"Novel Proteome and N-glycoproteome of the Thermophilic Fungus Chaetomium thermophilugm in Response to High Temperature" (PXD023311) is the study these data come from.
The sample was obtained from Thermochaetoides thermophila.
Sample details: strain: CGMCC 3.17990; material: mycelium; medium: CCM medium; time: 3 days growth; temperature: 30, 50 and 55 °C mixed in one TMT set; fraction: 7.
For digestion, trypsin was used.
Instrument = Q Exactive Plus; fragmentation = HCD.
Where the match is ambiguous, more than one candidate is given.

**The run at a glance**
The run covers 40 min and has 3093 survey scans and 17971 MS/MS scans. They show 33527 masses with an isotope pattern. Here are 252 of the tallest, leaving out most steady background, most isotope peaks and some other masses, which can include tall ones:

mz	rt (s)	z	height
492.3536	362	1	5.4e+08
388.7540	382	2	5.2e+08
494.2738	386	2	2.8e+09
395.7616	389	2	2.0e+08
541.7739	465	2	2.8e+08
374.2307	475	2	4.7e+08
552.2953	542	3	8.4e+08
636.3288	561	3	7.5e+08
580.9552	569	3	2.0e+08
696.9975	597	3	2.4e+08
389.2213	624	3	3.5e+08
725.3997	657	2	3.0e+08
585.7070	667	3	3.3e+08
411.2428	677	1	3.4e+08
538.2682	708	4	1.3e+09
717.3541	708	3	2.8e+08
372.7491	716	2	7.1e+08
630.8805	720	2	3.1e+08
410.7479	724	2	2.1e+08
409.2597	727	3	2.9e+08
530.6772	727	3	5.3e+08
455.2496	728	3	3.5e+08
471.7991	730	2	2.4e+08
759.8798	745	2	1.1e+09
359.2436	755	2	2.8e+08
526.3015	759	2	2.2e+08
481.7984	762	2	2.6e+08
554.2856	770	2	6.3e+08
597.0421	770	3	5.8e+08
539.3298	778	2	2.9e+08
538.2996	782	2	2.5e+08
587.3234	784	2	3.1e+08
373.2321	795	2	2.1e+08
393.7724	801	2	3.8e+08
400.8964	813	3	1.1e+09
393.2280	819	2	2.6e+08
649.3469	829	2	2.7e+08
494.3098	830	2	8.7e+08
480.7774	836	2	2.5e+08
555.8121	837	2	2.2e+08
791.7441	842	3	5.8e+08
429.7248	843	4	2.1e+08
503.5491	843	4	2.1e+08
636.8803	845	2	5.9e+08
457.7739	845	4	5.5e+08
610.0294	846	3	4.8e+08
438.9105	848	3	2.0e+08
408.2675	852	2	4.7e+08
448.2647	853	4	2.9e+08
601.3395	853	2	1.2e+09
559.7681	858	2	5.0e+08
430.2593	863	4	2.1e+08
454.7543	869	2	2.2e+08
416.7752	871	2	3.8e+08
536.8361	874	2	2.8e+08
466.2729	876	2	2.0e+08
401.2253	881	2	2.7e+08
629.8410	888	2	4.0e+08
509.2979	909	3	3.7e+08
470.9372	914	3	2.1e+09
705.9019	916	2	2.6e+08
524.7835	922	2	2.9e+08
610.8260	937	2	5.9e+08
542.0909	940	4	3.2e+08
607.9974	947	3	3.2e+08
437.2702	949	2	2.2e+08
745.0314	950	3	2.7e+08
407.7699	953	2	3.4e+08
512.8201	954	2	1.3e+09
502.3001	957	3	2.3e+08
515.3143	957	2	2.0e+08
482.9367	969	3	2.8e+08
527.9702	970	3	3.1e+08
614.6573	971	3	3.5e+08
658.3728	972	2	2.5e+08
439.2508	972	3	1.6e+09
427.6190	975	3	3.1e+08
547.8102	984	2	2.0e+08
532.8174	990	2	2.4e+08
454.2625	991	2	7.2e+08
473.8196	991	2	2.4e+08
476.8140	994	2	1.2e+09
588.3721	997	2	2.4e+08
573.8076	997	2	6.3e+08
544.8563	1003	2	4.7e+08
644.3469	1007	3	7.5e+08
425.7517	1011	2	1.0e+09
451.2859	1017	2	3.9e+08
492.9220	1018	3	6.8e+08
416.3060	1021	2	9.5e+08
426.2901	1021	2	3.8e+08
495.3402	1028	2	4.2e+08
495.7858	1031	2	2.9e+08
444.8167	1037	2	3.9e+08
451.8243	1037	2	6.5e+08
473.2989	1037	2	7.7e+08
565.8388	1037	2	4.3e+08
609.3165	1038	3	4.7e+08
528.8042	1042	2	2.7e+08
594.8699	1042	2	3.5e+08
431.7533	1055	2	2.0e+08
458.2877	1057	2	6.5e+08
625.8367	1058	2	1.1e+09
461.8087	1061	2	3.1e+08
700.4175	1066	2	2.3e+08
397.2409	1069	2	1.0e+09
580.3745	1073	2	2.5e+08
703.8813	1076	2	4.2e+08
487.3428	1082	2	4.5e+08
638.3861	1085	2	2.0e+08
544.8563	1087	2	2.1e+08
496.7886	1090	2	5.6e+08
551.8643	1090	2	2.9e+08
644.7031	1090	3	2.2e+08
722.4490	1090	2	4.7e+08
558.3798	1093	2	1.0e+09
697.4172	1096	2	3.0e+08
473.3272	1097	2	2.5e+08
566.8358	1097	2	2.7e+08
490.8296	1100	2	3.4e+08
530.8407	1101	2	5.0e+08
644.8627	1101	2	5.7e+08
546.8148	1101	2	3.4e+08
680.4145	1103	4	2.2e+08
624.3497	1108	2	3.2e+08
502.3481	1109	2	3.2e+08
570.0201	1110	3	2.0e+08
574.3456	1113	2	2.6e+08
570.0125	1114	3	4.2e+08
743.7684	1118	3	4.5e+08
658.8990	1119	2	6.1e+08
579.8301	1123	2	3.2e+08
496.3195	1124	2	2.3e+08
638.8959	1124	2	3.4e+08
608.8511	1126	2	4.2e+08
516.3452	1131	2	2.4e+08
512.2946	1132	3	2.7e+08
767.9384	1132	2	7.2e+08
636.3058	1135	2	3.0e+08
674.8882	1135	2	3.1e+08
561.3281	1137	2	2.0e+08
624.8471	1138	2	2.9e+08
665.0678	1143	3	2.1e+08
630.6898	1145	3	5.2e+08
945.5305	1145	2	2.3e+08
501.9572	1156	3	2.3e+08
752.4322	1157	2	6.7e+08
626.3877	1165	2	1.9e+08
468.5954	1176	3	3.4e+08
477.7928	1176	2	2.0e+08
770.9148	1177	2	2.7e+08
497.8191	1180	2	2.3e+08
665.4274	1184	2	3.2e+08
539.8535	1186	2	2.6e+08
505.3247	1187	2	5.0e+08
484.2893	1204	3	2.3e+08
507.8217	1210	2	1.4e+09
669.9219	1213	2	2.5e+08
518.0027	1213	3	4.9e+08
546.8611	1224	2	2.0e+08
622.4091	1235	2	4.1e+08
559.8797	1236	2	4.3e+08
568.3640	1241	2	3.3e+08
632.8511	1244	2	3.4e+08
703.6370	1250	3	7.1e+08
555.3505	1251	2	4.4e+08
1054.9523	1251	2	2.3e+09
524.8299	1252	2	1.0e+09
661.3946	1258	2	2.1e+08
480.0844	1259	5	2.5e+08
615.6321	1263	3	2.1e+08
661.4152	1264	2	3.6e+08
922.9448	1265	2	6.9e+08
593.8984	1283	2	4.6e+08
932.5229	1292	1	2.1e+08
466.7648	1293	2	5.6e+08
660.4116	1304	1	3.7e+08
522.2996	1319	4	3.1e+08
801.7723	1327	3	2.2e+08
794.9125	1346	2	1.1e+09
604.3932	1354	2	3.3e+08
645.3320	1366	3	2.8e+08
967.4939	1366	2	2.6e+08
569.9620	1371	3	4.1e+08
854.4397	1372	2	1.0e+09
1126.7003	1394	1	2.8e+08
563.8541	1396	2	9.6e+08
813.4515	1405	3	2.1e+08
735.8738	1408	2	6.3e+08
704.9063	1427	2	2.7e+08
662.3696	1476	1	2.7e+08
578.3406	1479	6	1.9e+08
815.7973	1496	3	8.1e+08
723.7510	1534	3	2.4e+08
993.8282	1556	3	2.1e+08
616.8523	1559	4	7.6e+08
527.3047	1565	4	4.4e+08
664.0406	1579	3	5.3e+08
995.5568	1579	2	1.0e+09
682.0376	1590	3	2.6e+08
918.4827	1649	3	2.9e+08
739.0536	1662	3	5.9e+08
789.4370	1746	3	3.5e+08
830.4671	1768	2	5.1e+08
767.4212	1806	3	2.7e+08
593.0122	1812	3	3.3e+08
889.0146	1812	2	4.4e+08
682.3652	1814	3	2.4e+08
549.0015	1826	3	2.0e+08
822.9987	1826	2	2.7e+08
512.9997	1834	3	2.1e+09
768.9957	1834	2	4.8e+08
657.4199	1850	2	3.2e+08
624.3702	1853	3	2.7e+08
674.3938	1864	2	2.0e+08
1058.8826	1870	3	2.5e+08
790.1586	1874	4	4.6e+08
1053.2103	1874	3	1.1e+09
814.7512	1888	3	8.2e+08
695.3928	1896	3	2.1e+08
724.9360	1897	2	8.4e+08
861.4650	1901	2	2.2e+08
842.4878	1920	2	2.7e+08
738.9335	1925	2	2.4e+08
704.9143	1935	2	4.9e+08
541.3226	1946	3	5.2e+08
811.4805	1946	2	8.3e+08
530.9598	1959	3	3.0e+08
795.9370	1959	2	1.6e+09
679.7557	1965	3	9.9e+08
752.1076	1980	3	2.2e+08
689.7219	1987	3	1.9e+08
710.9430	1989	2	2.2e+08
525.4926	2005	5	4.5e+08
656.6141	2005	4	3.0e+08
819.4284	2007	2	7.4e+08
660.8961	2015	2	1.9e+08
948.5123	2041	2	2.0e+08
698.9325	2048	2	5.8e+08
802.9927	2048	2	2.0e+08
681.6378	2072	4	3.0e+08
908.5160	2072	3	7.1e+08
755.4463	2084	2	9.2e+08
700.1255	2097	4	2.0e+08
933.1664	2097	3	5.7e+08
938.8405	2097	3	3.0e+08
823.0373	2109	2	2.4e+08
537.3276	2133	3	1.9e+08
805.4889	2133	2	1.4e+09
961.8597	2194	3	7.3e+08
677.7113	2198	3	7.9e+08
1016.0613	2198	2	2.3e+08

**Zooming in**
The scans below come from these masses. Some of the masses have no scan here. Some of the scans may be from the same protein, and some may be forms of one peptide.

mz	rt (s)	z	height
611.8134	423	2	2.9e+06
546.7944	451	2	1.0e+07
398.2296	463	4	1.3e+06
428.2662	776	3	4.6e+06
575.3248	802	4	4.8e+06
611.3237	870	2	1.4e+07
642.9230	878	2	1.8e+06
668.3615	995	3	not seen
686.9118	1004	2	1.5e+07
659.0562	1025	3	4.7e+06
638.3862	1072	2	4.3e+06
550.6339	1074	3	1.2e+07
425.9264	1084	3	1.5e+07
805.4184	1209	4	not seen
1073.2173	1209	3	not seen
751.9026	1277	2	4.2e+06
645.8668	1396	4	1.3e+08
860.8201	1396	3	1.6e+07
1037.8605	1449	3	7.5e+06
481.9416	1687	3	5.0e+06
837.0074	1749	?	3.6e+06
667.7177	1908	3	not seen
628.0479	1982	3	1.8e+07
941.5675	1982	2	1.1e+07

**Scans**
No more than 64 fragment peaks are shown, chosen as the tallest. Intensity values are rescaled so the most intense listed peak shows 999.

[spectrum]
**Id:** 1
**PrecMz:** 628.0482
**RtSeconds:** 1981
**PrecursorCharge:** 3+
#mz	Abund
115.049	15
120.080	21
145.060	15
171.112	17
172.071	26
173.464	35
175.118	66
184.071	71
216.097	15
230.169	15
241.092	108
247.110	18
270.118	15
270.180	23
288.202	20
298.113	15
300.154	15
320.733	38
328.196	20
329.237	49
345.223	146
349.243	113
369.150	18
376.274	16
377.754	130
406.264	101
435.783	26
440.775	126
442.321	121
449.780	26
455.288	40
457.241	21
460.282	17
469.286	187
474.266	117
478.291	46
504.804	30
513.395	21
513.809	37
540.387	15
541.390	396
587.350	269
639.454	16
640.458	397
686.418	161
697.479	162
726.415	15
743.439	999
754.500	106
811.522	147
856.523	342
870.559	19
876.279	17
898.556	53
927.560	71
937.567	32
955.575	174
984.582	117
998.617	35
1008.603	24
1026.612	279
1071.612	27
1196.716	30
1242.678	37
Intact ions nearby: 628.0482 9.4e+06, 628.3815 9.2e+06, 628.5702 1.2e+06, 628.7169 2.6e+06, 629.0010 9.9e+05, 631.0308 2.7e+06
Best match: (tmt)-VLVVGGGSGALGVIEGLR
ID confidence: firm
Protein: Putative 2 iron, 2 sulfur cluster binding protein (CTHT_0047550, G0S9X8, Chaetomium thermophilum)
Fragment ions: {"175.118": "y1", "288.202": "y2", "345.223": "y3", "474.266": "y4", "587.350": "y5", "686.418": "y6", "743.439": "y7", "856.523": "y8", "927.560": "y9", "984.582": "y10", "1071.612": "y11", "1242.678": "y14", "329.237": "b1", "442.321": "b2", "541.390": "b3", "640.458": "b4", "697.479": "b5", "754.500": "b6", "811.522": "b7", "898.556": "b8", "955.575": "b9", "1026.612": "b10", "1196.716": "b12", "328.196": "y3-NH3", "457.241": "y4-NH3", "726.415": "y7-NH3", "937.567": "b9-H2O", "1008.603": "b10-H2O", "513.395": "a3", "870.559": "a8", "998.617": "a10", "115.049": "internal GG", "145.060": "internal GS", "171.112": "internal LG", "172.071": "internal GGG", "216.097": "internal SGA", "270.180": "internal LGV", "300.154": "internal IEG", "230.169": "cleaved tag"}

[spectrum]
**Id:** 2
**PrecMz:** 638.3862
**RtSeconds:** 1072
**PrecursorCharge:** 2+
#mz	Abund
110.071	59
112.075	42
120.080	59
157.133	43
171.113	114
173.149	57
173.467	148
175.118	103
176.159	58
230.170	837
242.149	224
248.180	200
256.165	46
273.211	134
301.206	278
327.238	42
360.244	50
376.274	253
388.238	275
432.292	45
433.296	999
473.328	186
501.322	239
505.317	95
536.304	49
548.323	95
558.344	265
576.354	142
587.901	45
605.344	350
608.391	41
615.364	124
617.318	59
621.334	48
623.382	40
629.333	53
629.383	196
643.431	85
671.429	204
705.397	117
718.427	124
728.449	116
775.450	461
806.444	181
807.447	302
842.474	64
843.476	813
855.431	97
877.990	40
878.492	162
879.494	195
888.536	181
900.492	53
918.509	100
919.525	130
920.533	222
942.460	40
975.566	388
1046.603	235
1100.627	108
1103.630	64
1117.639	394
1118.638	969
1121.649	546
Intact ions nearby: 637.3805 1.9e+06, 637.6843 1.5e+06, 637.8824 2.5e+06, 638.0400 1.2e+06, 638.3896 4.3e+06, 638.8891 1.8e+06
Best match: (tmt)-ISQIGDGK(tmt)
ID confidence: firm
Protein: 60S ribosomal protein L22-like protein (CTHT_0052850, G0SDS8, Chaetomium thermophilum)
Fragment ions: {"376.274": "y1", "433.296": "y2", "548.323": "y3", "605.344": "y4", "718.427": "y5", "558.344": "b3", "671.429": "b4", "728.449": "b5", "843.476": "b6", "900.492": "b7", "643.431": "a4", "629.383": "prec-H2O++", "230.170": "cleaved tag"}

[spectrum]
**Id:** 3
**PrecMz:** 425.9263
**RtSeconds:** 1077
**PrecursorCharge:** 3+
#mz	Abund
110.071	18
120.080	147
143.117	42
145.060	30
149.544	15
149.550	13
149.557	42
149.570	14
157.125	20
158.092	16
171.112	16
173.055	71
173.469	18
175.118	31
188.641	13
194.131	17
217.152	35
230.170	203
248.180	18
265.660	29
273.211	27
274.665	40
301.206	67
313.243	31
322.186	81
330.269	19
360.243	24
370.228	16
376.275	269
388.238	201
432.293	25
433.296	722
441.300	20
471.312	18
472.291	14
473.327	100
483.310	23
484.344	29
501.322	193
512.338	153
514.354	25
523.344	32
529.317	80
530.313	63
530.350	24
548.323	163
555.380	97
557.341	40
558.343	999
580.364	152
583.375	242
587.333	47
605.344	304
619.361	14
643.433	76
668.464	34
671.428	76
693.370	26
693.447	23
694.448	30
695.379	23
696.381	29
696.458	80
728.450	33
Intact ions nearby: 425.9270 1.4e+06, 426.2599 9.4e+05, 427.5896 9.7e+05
The same neutral mass as scan 2, at another charge and at about the same time. Shared peaks include scan 2's b3, b4, b5, y1, y2, y3 and y4.
Best match: (tmt)-ISQIGDGK(tmt)
ID confidence: good
Protein: 60S ribosomal protein L22-like protein (CTHT_0052850, G0SDS8, Chaetomium thermophilum)
Fragment ions: {"376.275": "y1", "188.641": "y1++", "433.296": "y2", "217.152": "y2++", "548.323": "y3", "274.665": "y3++", "605.344": "y4", "558.343": "b3", "671.428": "b4", "728.450": "b5", "530.313": "y3-H2O", "265.660": "y3-H2O++", "587.333": "y4-H2O", "530.350": "a3", "643.433": "a4", "143.117": "internal IG-CO", "145.060": "internal GD-CO", "171.112": "internal IG", "173.055": "internal GD", "230.170": "cleaved tag"}

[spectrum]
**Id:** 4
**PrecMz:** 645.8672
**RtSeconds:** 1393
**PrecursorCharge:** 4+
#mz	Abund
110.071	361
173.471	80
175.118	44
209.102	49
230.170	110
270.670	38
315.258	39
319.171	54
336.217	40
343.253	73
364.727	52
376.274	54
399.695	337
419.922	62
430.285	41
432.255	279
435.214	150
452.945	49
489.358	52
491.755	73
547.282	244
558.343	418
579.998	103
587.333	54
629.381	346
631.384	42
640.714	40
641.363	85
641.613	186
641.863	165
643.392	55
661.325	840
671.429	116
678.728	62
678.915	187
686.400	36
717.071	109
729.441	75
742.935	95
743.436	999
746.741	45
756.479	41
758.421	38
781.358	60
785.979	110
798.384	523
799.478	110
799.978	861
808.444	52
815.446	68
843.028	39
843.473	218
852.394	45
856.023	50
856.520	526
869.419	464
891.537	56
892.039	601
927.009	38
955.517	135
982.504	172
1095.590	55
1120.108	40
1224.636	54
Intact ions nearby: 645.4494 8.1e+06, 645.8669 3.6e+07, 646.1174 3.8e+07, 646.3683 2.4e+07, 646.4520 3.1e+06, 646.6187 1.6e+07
Relative to scan 2, this peptide measures about 1304.68 Da heavier. Shared peaks include that scan's b3, b4 and b6.
Best match: (tmt)-ISQIGDGK(tmt)VEIIAHNDLSGR
ID confidence: firm
Protein: 60S ribosomal protein L22-like protein (CTHT_0052850, G0SDS8, Chaetomium thermophilum)
Fragment ions: {"175.118": "y1", "319.171": "y3", "432.255": "y4", "547.282": "y5", "661.325": "y6", "798.384": "y7", "399.695": "y7++", "869.419": "y8", "435.214": "y8++", "982.504": "y9", "491.755": "y9++", "1095.590": "y10", "1224.636": "y11", "579.998": "y14+++", "927.009": "y15++", "955.517": "y16++", "746.741": "y19+++", "343.253": "b1", "430.285": "b2", "558.343": "b3", "671.429": "b4", "843.473": "b6", "629.381": "b8++", "678.915": "b9++", "743.436": "b10++", "799.978": "b11++", "856.520": "b12++", "892.039": "b13++", "640.714": "b14+++", "678.728": "b15+++", "717.071": "b16+++", "781.358": "y7-NH3", "852.394": "y8-NH3", "315.258": "a1", "641.363": "prec-H2O++++", "641.613": "prec-NH3++++", "209.102": "internal AH", "587.333": "internal GDGK(tmt)", "643.392": "internal GK(tmt)VE", "110.071": "immonium H", "230.170": "cleaved tag", "641.863": "prec-NH3++++ M+1"}

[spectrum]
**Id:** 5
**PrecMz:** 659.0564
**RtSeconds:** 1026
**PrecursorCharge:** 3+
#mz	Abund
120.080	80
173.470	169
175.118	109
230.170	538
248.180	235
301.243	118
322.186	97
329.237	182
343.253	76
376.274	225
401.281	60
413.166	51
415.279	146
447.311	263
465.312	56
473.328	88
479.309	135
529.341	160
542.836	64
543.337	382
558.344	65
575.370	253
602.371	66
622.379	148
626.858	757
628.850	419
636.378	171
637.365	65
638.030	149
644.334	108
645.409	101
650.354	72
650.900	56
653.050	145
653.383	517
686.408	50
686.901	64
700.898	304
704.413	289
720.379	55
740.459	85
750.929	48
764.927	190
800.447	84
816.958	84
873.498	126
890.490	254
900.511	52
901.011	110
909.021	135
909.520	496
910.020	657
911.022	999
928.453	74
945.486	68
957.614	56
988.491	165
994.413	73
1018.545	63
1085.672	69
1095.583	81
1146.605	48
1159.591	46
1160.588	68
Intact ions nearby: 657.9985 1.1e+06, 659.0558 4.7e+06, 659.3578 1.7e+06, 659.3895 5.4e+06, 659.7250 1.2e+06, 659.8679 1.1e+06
Best match: (tmt)-LK(tmt)EQQWEQAK(tmt)
ID confidence: firm
Protein: RNA polymerase-like protein (CTHT_0045980, G0S9I2, Chaetomium thermophilum)
Fragment ions: {"376.274": "y1", "447.311": "y2", "575.370": "y3", "704.413": "y4", "890.490": "y5", "1018.545": "y6", "1146.605": "y7", "816.958": "y9++", "343.253": "b1", "415.279": "b3++", "957.614": "b4", "479.309": "b4++", "1085.672": "b5", "543.337": "b5++", "636.378": "b6++", "700.898": "b7++", "764.927": "b8++", "800.447": "b9++", "558.344": "y3-NH3", "686.408": "y4-H2O", "653.050": "prec-H2O+++", "653.383": "prec-NH3+++", "230.170": "cleaved tag"}

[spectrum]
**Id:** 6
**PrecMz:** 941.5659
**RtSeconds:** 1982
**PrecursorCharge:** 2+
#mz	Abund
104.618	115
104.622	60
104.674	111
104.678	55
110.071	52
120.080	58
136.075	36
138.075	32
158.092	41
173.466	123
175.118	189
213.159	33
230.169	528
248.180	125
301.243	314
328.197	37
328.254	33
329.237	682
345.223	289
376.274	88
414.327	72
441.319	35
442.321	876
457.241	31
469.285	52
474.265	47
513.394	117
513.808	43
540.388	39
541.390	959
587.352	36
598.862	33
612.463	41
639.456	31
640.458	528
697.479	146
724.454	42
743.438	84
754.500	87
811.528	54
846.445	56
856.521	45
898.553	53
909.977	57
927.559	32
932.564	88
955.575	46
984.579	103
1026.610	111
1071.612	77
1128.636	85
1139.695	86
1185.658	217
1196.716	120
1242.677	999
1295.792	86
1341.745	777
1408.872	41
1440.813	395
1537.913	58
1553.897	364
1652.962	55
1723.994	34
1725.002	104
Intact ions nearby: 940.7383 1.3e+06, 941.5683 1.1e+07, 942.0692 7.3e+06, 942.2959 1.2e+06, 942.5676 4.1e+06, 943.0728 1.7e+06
Same neutral mass as scan 1, at another charge and at about the same time. The peaks in common include that scan's y4, y5, y7, y8, y9, y10, y11 and y14.
Best match: (tmt)-VLVVGGGSGALGVIEGLR
ID confidence: firm
Protein: Putative 2 iron, 2 sulfur cluster binding protein (CTHT_0047550, G0S9X8, Chaetomium thermophilum)
Fragment ions: {"175.118": "y1", "345.223": "y3", "474.265": "y4", "587.352": "y5", "743.438": "y7", "856.521": "y8", "927.559": "y9", "984.579": "y10", "1071.612": "y11", "1128.636": "y12", "1185.658": "y13", "1242.677": "y14", "1341.745": "y15", "1440.813": "y16", "1553.897": "y17", "329.237": "b1", "442.321": "b2", "541.390": "b3", "640.458": "b4", "697.479": "b5", "754.500": "b6", "811.528": "b7", "898.553": "b8", "955.575": "b9", "1026.610": "b10", "1139.695": "b11", "1196.716": "b12", "1295.792": "b13", "1408.872": "b14", "1537.913": "b15", "158.092": "y1-NH3", "328.197": "y3-NH3", "457.241": "y4-NH3", "301.243": "a1", "414.327": "a2", "513.394": "a3", "612.463": "a4", "932.564": "prec-H2O++", "213.159": "internal LV", "230.169": "cleaved tag"}

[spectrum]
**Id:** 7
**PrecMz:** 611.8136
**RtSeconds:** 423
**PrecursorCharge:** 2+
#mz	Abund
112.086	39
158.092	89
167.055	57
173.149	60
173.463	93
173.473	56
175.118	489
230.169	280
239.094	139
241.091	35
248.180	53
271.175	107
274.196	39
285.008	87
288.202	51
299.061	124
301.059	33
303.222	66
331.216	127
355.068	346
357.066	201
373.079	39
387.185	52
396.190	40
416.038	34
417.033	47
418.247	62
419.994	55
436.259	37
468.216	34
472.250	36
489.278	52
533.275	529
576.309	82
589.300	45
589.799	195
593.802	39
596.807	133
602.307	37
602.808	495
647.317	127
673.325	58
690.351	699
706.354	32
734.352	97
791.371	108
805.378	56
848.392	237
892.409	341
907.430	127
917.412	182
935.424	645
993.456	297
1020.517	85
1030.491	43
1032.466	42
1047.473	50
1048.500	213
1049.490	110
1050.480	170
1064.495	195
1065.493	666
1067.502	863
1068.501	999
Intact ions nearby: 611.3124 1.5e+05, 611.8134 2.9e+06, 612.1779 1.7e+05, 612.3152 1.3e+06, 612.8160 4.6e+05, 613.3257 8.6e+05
Best match: (tmt)-TSDNSGGSIR
ID confidence: firm
Protein: Uncharacterized protein (CTHT_0010190, G0S0J0, Chaetomium thermophilum)
Fragment ions: {"175.118": "y1", "288.202": "y2", "489.278": "y5", "576.309": "y6", "690.351": "y7", "805.378": "y8", "892.409": "y9", "331.216": "b1", "418.247": "b2", "533.275": "b3", "647.317": "b4", "734.352": "b5", "791.371": "b6", "848.392": "b7", "935.424": "b8", "1048.500": "b9", "158.092": "y1-NH3", "271.175": "y2-NH3", "472.250": "y5-NH3", "673.325": "y7-NH3", "917.412": "b8-H2O", "1030.491": "b9-H2O", "303.222": "a1", "706.354": "a5", "907.430": "a8", "1020.517": "a9", "602.808": "prec-H2O++", "112.086": "immonium R-NH3", "230.169": "cleaved tag"}

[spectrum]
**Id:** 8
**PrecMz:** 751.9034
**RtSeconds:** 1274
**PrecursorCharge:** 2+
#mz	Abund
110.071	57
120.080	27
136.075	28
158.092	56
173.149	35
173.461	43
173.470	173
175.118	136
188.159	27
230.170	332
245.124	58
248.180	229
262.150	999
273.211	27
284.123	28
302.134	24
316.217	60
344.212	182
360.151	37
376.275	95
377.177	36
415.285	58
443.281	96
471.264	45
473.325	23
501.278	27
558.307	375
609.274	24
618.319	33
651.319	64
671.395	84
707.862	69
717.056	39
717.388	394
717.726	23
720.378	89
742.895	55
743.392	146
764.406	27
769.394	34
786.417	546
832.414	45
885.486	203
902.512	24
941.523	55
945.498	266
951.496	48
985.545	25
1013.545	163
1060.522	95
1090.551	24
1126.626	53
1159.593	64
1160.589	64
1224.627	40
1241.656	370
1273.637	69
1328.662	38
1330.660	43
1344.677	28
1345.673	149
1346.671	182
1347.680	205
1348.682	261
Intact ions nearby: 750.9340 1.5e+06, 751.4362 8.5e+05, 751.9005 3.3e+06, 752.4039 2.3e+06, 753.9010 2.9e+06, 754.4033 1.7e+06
Best match: (tmt)-NVDLDVQLDSR
ID confidence: firm
Protein: ABC transporter domain-containing protein (CTHT_0041040, G0SA53, Chaetomium thermophilum)
Fragment ions: {"175.118": "y1", "262.150": "y2", "377.177": "y3", "618.319": "y5", "717.388": "y6", "832.414": "y7", "945.498": "y8", "1060.522": "y9", "1159.593": "y10", "344.212": "b1", "443.281": "b2", "558.307": "b3", "671.395": "b4", "786.417": "b5", "885.486": "b6", "1013.545": "b7", "1126.626": "b8", "1241.656": "b9", "158.092": "y1-NH3", "245.124": "y2-NH3", "360.151": "y3-NH3", "769.394": "b5-NH3", "1224.627": "b9-NH3", "316.217": "a1", "415.285": "a2", "985.545": "a7", "742.895": "prec-H2O++", "743.392": "prec-NH3++", "230.170": "cleaved tag", "1160.589": "y10 M+1"}

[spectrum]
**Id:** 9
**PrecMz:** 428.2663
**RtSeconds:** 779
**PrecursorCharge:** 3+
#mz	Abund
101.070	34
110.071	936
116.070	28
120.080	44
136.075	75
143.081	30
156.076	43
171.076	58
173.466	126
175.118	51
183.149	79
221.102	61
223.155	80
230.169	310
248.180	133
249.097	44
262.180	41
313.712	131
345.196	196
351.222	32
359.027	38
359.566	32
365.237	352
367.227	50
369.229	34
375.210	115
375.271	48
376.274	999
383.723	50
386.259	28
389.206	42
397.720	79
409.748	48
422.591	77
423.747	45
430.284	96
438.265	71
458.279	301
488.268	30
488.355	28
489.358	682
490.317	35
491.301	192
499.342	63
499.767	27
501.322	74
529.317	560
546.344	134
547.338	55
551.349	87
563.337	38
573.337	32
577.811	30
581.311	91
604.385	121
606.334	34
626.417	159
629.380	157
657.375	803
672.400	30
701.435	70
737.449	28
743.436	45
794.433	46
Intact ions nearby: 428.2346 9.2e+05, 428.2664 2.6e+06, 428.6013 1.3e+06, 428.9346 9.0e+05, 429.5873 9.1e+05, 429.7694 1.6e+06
Best match: (tmt)-DIAQHIK(tmt)
ID confidence: firm
Protein: Dynein light chain (CTHT_0058240, G0SCS3, Chaetomium thermophilum)
Fragment ions: {"376.274": "y1", "489.358": "y2", "626.417": "y3", "313.712": "y3++", "345.196": "b1", "458.279": "b2", "529.317": "b3", "657.375": "b4", "794.433": "b5", "397.720": "b5++", "737.449": "y4-NH3", "369.229": "y4-NH3++", "389.206": "b5-NH3++", "430.284": "a2", "501.322": "a3", "629.380": "a4", "422.591": "prec-NH3+++", "101.070": "immonium Q", "110.071": "immonium H", "230.169": "cleaved tag"}

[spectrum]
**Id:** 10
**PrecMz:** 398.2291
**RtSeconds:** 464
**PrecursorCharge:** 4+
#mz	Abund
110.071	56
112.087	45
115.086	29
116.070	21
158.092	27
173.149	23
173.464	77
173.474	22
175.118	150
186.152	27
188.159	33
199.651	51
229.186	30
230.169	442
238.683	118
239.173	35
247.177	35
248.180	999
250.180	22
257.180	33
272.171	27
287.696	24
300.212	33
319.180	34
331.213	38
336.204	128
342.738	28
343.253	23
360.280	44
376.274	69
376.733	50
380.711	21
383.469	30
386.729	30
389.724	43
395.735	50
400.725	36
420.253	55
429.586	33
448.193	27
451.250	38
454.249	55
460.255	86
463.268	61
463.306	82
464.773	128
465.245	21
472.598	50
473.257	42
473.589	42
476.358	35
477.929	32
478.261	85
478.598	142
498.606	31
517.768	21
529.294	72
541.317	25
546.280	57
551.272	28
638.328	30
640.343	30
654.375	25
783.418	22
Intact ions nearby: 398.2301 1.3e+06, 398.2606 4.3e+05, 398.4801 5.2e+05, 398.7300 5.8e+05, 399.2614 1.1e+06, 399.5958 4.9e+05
Best match: (tmt)-LRGDEEK(tmt)ER
ID confidence: firm
Protein: UBR-type domain-containing protein (CTHT_0063210, G0SEC0, Chaetomium thermophilum)
Fragment ions: {"175.118": "y1", "331.213": "y3++", "395.735": "y4++", "460.255": "y5++", "517.768": "y6++", "546.280": "y7++", "343.253": "b1", "250.180": "b2++", "336.204": "b4++", "400.725": "b5++", "465.245": "b6++", "429.586": "b7+++", "472.598": "b8+++", "158.092": "y1-NH3", "386.729": "y4-H2O++", "451.250": "y5-H2O++", "654.375": "b4-NH3", "783.418": "b5-NH3", "112.087": "immonium R-NH3", "230.169": "cleaved tag"}

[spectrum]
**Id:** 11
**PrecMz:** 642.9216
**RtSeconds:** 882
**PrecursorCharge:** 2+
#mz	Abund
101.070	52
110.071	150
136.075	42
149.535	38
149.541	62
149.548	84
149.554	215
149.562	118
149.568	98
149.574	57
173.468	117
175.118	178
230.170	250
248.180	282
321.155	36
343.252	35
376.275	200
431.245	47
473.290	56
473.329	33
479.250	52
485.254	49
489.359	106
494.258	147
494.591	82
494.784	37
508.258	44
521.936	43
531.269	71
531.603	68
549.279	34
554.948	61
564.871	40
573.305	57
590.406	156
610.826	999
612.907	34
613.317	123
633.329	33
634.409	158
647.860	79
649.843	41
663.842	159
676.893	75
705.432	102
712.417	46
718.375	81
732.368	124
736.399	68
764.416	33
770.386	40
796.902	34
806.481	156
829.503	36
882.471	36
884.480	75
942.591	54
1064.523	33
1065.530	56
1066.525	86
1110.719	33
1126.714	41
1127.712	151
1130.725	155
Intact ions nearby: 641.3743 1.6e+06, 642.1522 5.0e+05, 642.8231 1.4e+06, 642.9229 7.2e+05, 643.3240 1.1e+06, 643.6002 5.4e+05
Best match: (tmt)-LIPEAK(tmt)R
ID confidence: tentative
Fragment ions: {"175.118": "y1", "829.503": "y5", "942.591": "y6", "343.252": "b1", "1110.719": "b6", "634.409": "prec-NH3++", "230.170": "cleaved tag"}

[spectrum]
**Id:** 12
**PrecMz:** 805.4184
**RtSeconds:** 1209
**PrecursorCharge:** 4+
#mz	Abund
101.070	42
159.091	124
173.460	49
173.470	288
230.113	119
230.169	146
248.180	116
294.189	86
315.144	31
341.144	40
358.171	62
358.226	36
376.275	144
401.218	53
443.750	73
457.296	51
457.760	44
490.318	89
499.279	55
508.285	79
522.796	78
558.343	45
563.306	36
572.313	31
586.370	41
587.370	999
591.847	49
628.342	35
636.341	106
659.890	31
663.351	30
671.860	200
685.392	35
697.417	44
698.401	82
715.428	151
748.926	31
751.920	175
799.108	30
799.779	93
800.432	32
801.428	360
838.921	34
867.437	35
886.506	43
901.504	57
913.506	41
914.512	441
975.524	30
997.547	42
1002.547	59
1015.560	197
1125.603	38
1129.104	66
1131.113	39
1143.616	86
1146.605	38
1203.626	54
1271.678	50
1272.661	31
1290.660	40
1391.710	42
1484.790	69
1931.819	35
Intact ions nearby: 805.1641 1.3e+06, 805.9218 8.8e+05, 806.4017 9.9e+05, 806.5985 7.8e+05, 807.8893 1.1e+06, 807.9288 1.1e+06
Best match: (tmt)-QVTNEITQQAAAGPSTTSGGSTWQPNK(tmt) selected as M+1
ID confidence: firm
Protein: Kinase (CTHT_0035620, G0S6Z8, Chaetomium thermophilum)
Fragment ions: {"376.275": "y1", "490.318": "y2", "587.370": "y3", "294.189": "y3++", "715.428": "y4", "901.504": "y5", "1002.547": "y6", "1146.605": "y8", "1203.626": "y9", "1290.660": "y10", "1391.710": "y11", "838.921": "y14++", "867.437": "y15++", "358.226": "b1", "457.296": "b2", "558.343": "b3", "801.428": "b5", "914.512": "b6", "1015.560": "b7", "1143.616": "b8", "1271.678": "b9", "1484.790": "b12", "697.417": "y4-H2O", "698.401": "y4-NH3", "1272.661": "y10-H2O", "997.547": "b7-H2O", "1125.603": "b8-H2O", "230.113": "internal TQ", "315.144": "internal WQ", "358.171": "internal TQQ", "101.070": "immonium Q", "159.091": "immonium W", "230.169": "cleaved tag"}

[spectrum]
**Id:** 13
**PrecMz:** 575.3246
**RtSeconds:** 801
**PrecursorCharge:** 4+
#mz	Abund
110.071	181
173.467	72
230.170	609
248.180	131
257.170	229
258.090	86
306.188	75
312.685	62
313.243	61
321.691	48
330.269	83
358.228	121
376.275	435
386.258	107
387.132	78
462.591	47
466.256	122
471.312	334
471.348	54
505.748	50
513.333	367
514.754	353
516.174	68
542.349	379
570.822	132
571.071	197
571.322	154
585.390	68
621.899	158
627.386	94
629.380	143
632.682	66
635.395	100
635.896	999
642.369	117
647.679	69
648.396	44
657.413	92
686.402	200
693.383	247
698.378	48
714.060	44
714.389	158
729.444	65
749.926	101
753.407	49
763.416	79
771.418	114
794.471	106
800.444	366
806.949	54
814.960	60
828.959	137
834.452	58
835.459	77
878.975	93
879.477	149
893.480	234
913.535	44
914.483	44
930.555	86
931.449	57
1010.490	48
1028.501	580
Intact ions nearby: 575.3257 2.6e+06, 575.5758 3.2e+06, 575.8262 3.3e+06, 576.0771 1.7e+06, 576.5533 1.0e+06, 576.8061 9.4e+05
Best match: (tmt)-GALASGNLK(tmt)PC(cam)EEHK(tmt)
ID confidence: firm
Protein: dihydroxy-acid dehydratase (CTHT_0072480, G0SFX4, Chaetomium thermophilum)
Fragment ions: {"376.275": "y1", "513.333": "y2", "257.170": "y2++", "321.691": "y3++", "771.418": "y4", "931.449": "y5", "1028.501": "y6", "514.754": "y6++", "693.383": "y7++", "462.591": "y7+++", "749.926": "y8++", "806.949": "y9++", "835.459": "y10++", "878.975": "y11++", "914.483": "y12++", "358.228": "b2", "471.312": "b3", "542.349": "b4", "629.380": "b5", "686.402": "b6", "800.444": "b7", "913.535": "b8", "635.896": "b9++", "828.959": "b12++", "893.480": "b13++", "312.685": "y3-H2O++", "753.407": "y4-H2O", "1010.490": "y6-H2O", "505.748": "y6-H2O++", "627.386": "b9-NH3++", "570.822": "prec-H2O++++", "571.071": "prec-NH3++++", "258.090": "internal PC(cam)", "387.132": "internal PC(cam)E", "471.348": "internal LK(tmt)", "516.174": "internal PC(cam)EE", "585.390": "internal NLK(tmt)", "110.071": "immonium H", "230.170": "cleaved tag", "571.322": "prec-NH3++++ M+1", "879.477": "y11++ M+1"}

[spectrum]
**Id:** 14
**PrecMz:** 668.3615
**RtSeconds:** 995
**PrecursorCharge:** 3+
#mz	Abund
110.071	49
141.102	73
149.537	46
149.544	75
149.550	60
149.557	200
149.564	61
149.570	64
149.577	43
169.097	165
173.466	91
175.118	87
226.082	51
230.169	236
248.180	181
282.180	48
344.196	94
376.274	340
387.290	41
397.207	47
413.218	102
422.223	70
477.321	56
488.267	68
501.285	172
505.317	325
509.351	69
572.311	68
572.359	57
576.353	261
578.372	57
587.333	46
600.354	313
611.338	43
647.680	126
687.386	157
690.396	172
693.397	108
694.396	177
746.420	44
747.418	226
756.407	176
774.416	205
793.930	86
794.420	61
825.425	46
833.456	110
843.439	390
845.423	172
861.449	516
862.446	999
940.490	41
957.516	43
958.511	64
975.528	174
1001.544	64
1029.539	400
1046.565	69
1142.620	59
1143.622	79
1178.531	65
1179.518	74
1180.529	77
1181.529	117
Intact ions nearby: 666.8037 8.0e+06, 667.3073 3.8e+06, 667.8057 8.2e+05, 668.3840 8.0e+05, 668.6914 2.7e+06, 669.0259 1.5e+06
Best match: (tmt)-DVGVSSSPALNGNAEK(tmt)
ID confidence: firm
Protein: UDP-galactose transporter homolog 1 (CTHT_0025500, G0S5Z8, Chaetomium thermophilum)
Fragment ions: {"376.274": "y1", "505.317": "y2", "576.353": "y3", "690.396": "y4", "747.418": "y5", "501.285": "b3", "600.354": "b4", "687.386": "b5", "774.416": "b6", "861.449": "b7", "1029.539": "b9", "1142.620": "b10", "957.516": "y7-NH3", "756.407": "b6-H2O", "843.439": "b7-H2O", "940.490": "b8-H2O", "572.359": "a4", "746.420": "a6", "833.456": "a7", "1001.544": "a9", "141.102": "internal PA-CO", "169.097": "internal PA", "282.180": "internal PAL", "230.169": "cleaved tag", "1143.622": "b10 M+1"}

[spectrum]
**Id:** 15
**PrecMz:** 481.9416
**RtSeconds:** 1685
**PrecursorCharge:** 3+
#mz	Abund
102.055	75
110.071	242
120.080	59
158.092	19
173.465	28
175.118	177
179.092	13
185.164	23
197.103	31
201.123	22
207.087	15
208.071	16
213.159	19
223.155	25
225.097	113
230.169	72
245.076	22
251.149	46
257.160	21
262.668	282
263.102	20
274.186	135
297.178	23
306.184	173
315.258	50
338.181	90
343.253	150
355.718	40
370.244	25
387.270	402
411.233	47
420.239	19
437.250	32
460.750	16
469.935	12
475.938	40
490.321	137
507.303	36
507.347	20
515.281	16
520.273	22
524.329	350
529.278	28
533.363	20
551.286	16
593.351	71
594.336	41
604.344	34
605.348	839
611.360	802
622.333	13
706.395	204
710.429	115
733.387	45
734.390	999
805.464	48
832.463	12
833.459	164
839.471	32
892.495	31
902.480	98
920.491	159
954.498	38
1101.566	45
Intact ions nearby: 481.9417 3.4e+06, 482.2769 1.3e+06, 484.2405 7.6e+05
Best match: (tmt)-IFDEVSHLVR
ID confidence: firm
Protein: Actin-related protein (CTHT_0007280, G0RYN1, Chaetomium thermophilum)
Fragment ions: {"175.118": "y1", "274.186": "y2", "387.270": "y3", "524.329": "y4", "262.668": "y4++", "611.360": "y5", "306.184": "y5++", "710.429": "y6", "355.718": "y6++", "839.471": "y7", "420.239": "y7++", "954.498": "y8", "1101.566": "y9", "551.286": "y9++", "343.253": "b1", "490.321": "b2", "605.348": "b3", "734.390": "b4", "833.459": "b5", "920.491": "b6", "529.278": "b7++", "158.092": "y1-NH3", "257.160": "y2-NH3", "370.244": "y3-NH3", "507.303": "y4-NH3", "593.351": "y5-H2O", "594.336": "y5-NH3", "297.178": "y5-H2O++", "411.233": "y7-H2O++", "902.480": "b6-H2O", "520.273": "b7-H2O++", "315.258": "a1", "706.395": "a4", "805.464": "a5", "892.495": "a6", "475.938": "prec-H2O+++", "185.164": "internal LV-CO", "197.103": "internal SH-CO", "207.087": "internal SH-H2O", "213.159": "internal LV", "223.155": "internal HL-CO", "225.097": "internal SH", "245.076": "internal DE", "251.149": "internal HL", "263.102": "internal FD", "338.181": "internal SHL", "437.250": "internal VSHL", "102.055": "immonium E", "110.071": "immonium H", "120.080": "immonium F", "230.169": "cleaved tag"}

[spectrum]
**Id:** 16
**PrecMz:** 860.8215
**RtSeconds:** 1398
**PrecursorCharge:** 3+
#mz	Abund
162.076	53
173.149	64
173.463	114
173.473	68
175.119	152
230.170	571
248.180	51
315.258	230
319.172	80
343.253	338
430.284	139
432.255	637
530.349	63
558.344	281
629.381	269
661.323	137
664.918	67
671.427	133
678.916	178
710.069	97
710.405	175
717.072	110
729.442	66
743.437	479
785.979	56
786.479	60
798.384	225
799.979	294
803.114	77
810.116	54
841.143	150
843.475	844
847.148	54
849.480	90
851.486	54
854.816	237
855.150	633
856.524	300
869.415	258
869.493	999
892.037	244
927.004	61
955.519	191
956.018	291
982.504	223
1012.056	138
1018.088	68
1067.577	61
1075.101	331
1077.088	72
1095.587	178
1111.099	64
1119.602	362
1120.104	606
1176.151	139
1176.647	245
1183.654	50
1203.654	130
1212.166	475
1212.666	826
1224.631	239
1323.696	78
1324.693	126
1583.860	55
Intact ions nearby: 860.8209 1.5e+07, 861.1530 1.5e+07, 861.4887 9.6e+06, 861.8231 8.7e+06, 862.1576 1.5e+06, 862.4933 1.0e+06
The same neutral mass as scan 4, in a different charge state and at about the same time. Recurring here: that scan's y6, y7, y8, y9, y10, y11, y15++ and y16++.
Best match: (tmt)-ISQIGDGK(tmt)VEIIAHNDLSGR
ID confidence: firm
Protein: 60S ribosomal protein L22-like protein (CTHT_0052850, G0SDS8, Chaetomium thermophilum)
Fragment ions: {"175.119": "y1", "319.172": "y3", "432.255": "y4", "661.323": "y6", "798.384": "y7", "869.415": "y8", "982.504": "y9", "1095.587": "y10", "1224.631": "y11", "1323.696": "y12", "869.493": "y14++", "927.004": "y15++", "955.519": "y16++", "1012.056": "y17++", "1119.602": "y19++", "343.253": "b1", "430.284": "b2", "558.344": "b3", "671.427": "b4", "843.475": "b6", "629.381": "b8++", "678.916": "b9++", "743.437": "b10++", "799.979": "b11++", "856.524": "b12++", "892.037": "b13++", "1075.101": "b16++", "1067.577": "y18-NH3++", "1111.099": "y19-NH3++", "315.258": "a1", "530.349": "a3", "854.816": "prec-H2O+++", "855.150": "prec-NH3+++", "230.170": "cleaved tag", "956.018": "y16++ M+1", "1120.104": "y19++ M+1"}

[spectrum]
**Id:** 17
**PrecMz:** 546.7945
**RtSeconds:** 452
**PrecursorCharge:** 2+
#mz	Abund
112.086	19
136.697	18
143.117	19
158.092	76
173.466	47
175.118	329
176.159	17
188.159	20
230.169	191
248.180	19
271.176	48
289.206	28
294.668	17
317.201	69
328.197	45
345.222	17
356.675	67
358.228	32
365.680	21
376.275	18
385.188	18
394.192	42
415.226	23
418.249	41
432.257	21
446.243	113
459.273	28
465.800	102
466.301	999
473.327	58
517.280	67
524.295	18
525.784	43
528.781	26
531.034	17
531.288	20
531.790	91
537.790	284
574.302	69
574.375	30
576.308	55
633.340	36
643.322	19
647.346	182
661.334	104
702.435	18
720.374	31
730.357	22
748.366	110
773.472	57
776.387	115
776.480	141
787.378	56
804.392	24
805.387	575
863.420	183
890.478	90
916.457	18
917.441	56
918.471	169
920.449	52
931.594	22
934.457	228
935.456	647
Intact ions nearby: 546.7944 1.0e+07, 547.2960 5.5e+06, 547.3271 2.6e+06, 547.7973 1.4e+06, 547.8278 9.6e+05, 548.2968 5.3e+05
Best match: (tmt)-SEAGSSGIR
ID confidence: firm
Protein: Dynein light chain (CTHT_0058240, G0SCS3, Chaetomium thermophilum)
Fragment ions: {"175.118": "y1", "345.222": "y3", "432.257": "y4", "576.308": "y6", "647.346": "y7", "776.387": "y8", "317.201": "b1", "446.243": "b2", "517.280": "b3", "574.302": "b4", "661.334": "b5", "748.366": "b6", "805.387": "b7", "918.471": "b8", "158.092": "y1-NH3", "271.176": "y2-NH3", "328.197": "y3-NH3", "415.226": "y4-NH3", "643.322": "b5-H2O", "730.357": "b6-H2O", "787.378": "b7-H2O", "289.206": "a1", "418.249": "a2", "633.340": "a5", "720.374": "a6", "890.478": "a8", "537.790": "prec-H2O++", "112.086": "immonium R-NH3", "230.169": "cleaved tag"}

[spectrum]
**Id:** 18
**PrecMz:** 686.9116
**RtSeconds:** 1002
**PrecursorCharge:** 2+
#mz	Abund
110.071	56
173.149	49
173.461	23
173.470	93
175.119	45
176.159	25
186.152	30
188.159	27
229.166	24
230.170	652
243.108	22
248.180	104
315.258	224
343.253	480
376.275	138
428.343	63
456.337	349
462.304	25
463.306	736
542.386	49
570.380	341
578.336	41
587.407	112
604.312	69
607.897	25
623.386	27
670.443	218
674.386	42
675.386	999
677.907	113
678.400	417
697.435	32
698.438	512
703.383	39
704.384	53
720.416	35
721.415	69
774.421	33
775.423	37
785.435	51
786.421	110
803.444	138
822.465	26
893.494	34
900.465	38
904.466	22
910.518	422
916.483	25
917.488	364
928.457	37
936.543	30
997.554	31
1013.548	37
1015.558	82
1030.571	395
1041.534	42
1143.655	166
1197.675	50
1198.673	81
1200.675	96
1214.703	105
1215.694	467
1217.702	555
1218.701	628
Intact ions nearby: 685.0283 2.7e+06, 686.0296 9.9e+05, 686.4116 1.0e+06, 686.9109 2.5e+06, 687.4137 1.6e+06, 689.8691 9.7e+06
Best match: (tmt)-LLNQPDSK(tmt)
ID confidence: firm
Protein: ABC transporter domain-containing protein (CTHT_0041040, G0SA53, Chaetomium thermophilum)
Fragment ions: {"376.275": "y1", "463.306": "y2", "578.336": "y3", "675.386": "y4", "803.444": "y5", "917.488": "y6", "1030.571": "y7", "343.253": "b1", "456.337": "b2", "570.380": "b3", "698.438": "b4", "910.518": "b6", "997.554": "b7", "785.435": "y5-H2O", "786.421": "y5-NH3", "900.465": "y6-NH3", "1013.548": "y7-NH3", "893.494": "b6-NH3", "315.258": "a1", "428.343": "a2", "542.386": "a3", "670.443": "a4", "677.907": "prec-H2O++", "678.400": "prec-NH3++", "243.108": "internal NQ", "230.170": "cleaved tag"}

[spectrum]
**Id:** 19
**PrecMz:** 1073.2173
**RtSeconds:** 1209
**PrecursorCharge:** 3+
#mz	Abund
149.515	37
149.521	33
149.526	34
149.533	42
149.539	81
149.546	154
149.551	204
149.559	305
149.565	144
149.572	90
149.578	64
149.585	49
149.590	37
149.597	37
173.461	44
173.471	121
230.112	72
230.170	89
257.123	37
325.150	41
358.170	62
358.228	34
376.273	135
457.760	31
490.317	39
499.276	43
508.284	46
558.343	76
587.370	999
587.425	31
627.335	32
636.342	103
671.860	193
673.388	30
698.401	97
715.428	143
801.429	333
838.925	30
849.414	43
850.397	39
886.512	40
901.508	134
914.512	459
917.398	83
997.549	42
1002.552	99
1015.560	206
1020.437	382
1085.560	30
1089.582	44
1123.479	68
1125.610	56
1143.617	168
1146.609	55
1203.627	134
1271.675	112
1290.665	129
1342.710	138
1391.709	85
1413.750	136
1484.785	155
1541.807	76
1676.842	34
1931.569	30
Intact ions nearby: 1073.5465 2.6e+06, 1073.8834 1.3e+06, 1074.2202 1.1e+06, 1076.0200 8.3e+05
Best match: (tmt)-QVTNEITQQAAAGPSTTSGGSTWQPNK(tmt)
ID confidence: firm
Protein: Kinase (CTHT_0035620, G0S6Z8, Chaetomium thermophilum)
Fragment ions: {"376.273": "y1", "490.317": "y2", "587.370": "y3", "715.428": "y4", "901.508": "y5", "1002.552": "y6", "1089.582": "y7", "1146.609": "y8", "1203.627": "y9", "1290.665": "y10", "1391.709": "y11", "1676.842": "y14", "838.925": "y14++", "358.228": "b1", "558.343": "b3", "801.429": "b5", "914.512": "b6", "1015.560": "b7", "1143.617": "b8", "1271.675": "b9", "1342.710": "b10", "1413.750": "b11", "1484.785": "b12", "1541.807": "b13", "698.401": "y4-NH3", "997.549": "b7-H2O", "1125.610": "b8-H2O", "886.512": "a6", "230.112": "internal TQ", "257.123": "internal QQ", "358.170": "internal TQQ", "230.170": "cleaved tag"}

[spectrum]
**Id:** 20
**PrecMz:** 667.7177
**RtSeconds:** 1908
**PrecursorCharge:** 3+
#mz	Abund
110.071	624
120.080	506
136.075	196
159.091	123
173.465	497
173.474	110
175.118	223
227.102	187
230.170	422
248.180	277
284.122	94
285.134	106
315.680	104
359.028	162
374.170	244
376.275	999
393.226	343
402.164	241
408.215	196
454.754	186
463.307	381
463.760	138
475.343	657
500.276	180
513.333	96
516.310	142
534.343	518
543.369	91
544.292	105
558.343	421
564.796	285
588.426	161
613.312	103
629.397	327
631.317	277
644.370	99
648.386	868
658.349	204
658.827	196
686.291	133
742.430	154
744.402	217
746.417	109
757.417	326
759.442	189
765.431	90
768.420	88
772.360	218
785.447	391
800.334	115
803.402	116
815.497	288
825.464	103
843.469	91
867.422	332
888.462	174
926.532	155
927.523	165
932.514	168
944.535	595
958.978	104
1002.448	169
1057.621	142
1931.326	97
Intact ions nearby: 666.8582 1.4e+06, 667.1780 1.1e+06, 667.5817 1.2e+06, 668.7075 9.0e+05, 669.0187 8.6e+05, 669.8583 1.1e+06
Best match: (tmt)-AGLSPSTTIESVIIIDR
ID confidence: firm
Protein: Small conjugating protein ligase-like protein (CTHT_0057760, G0SCM5, Chaetomium thermophilum)
Fragment ions: {"175.118": "y1", "516.310": "y4", "629.397": "y5", "815.497": "y7", "558.343": "b4", "742.430": "b6", "843.469": "b7", "944.535": "b8", "1057.621": "b9", "927.523": "y8-NH3", "463.760": "y8-H2O++", "757.417": "y14-NH3++", "825.464": "b7-H2O", "230.170": "cleaved tag"}
Probably co-isolated: (tmt)-QNWVMLTEGEYTFR/3 at m/z 668.33, with b3 658.349, y6 772.360, b5 888.462, y8 1002.448

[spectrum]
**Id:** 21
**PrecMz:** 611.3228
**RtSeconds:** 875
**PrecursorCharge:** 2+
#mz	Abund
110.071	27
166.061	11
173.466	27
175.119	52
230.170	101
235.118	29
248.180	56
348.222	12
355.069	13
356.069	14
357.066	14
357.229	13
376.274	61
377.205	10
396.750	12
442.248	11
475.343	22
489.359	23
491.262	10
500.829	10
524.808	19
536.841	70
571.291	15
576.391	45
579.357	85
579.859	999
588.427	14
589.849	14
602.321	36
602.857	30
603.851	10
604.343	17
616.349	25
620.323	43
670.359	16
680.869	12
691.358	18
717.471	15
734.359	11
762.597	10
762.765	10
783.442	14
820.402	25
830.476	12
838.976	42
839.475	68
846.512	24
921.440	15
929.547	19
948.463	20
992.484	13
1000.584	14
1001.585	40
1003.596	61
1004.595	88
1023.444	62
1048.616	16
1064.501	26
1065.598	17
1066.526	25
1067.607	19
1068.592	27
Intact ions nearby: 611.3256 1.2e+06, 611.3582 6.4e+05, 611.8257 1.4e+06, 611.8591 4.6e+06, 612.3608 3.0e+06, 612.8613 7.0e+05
Best match: (tmt)-AGFDAEQVR
ID confidence: good
Protein: Small conjugating protein ligase-like protein (CTHT_0057760, G0SCM5, Chaetomium thermophilum)
Fragment ions: {"175.119": "y1", "602.321": "y5", "921.440": "y8", "620.323": "b4", "691.358": "b5", "820.402": "b6", "948.463": "b7", "230.170": "cleaved tag"}

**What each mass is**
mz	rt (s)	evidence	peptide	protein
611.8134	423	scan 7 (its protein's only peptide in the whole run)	(tmt)-TSDNSGGSIR	Uncharacterized protein (G0S0J0) (rests on one peptide)
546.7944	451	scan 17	(tmt)-SEAGSSGIR	Dynein light chain (G0SCS3)
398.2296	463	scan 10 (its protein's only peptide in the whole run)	(tmt)-LRGDEEK(tmt)ER	UBR-type domain-containing protein (G0SEC0) (rests on one peptide)
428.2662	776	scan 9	(tmt)-DIAQHIK(tmt)	Dynein light chain (G0SCS3)
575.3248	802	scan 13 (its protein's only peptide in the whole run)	(tmt)-GALASGNLK(tmt)PC(cam)EEHK(tmt)	dihydroxy-acid dehydratase (G0SFX4) (rests on one peptide)
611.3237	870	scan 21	(tmt)-AGFDAEQVR	Small conjugating protein ligase-like protein (G0SCM5)
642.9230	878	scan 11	(tmt)-LIPEAK(tmt)R (uncertain)	-
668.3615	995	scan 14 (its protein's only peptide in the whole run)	(tmt)-DVGVSSSPALNGNAEK(tmt)	UDP-galactose transporter homolog 1 (G0S5Z8) (rests on one peptide)
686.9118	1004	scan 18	(tmt)-LLNQPDSK(tmt)	ABC transporter domain-containing protein (G0SA53)
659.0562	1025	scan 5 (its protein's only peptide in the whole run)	(tmt)-LK(tmt)EQQWEQAK(tmt)	RNA polymerase-like protein (G0S9I2) (rests on one peptide)
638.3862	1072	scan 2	(tmt)-ISQIGDGK(tmt)	60S ribosomal protein L22-like protein (G0SDS8)
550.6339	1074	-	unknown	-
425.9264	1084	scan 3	(tmt)-ISQIGDGK(tmt)	60S ribosomal protein L22-like protein (G0SDS8)
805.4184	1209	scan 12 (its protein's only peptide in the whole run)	(tmt)-QVTNEITQQAAAGPSTTSGGSTWQPNK(tmt) selected as M+1	Kinase (G0S6Z8) (rests on one peptide)
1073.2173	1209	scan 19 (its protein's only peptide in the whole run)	(tmt)-QVTNEITQQAAAGPSTTSGGSTWQPNK(tmt)	Kinase (G0S6Z8) (rests on one peptide)
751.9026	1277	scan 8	(tmt)-NVDLDVQLDSR	ABC transporter domain-containing protein (G0SA53)
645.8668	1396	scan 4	(tmt)-ISQIGDGK(tmt)VEIIAHNDLSGR	60S ribosomal protein L22-like protein (G0SDS8)
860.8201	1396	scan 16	(tmt)-ISQIGDGK(tmt)VEIIAHNDLSGR	60S ribosomal protein L22-like protein (G0SDS8)
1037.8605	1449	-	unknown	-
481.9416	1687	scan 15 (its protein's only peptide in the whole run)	(tmt)-IFDEVSHLVR	Actin-related protein (G0RYN1) (rests on one peptide)
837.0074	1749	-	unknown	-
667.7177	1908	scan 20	(tmt)-AGLSPSTTIESVIIIDR	Small conjugating protein ligase-like protein (G0SCM5)
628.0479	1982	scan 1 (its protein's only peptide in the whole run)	(tmt)-VLVVGGGSGALGVIEGLR	Putative 2 iron, 2 sulfur cluster binding protein (G0S9X8) (rests on one peptide)
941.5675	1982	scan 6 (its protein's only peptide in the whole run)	(tmt)-VLVVGGGSGALGVIEGLR	Putative 2 iron, 2 sulfur cluster binding protein (G0S9X8) (rests on one peptide)

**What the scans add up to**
- Scans 2, 3, 4 and 16: 2 peptides of 60S ribosomal protein L22-like protein (CTHT_0052850, G0SDS8, Chaetomium thermophilum). These scans cover residues 62-81 of its 127 residues.
- Scans 8 and 18: 2 peptides of ABC transporter domain-containing protein (CTHT_0041040, G0SA53, Chaetomium thermophilum). These scans cover residues 165-172 and 548-558 of its 750 residues.
- Scans 9 and 17: 2 peptides of Dynein light chain (CTHT_0058240, G0SCS3, Chaetomium thermophilum). These scans cover residues 8-16 and 58-64 of its 110 residues.
- Scans 20 and 21: 2 peptides of Small conjugating protein ligase-like protein (CTHT_0057760, G0SCM5, Chaetomium thermophilum). These scans cover residues 144-152 and 361-377 of its 806 residues.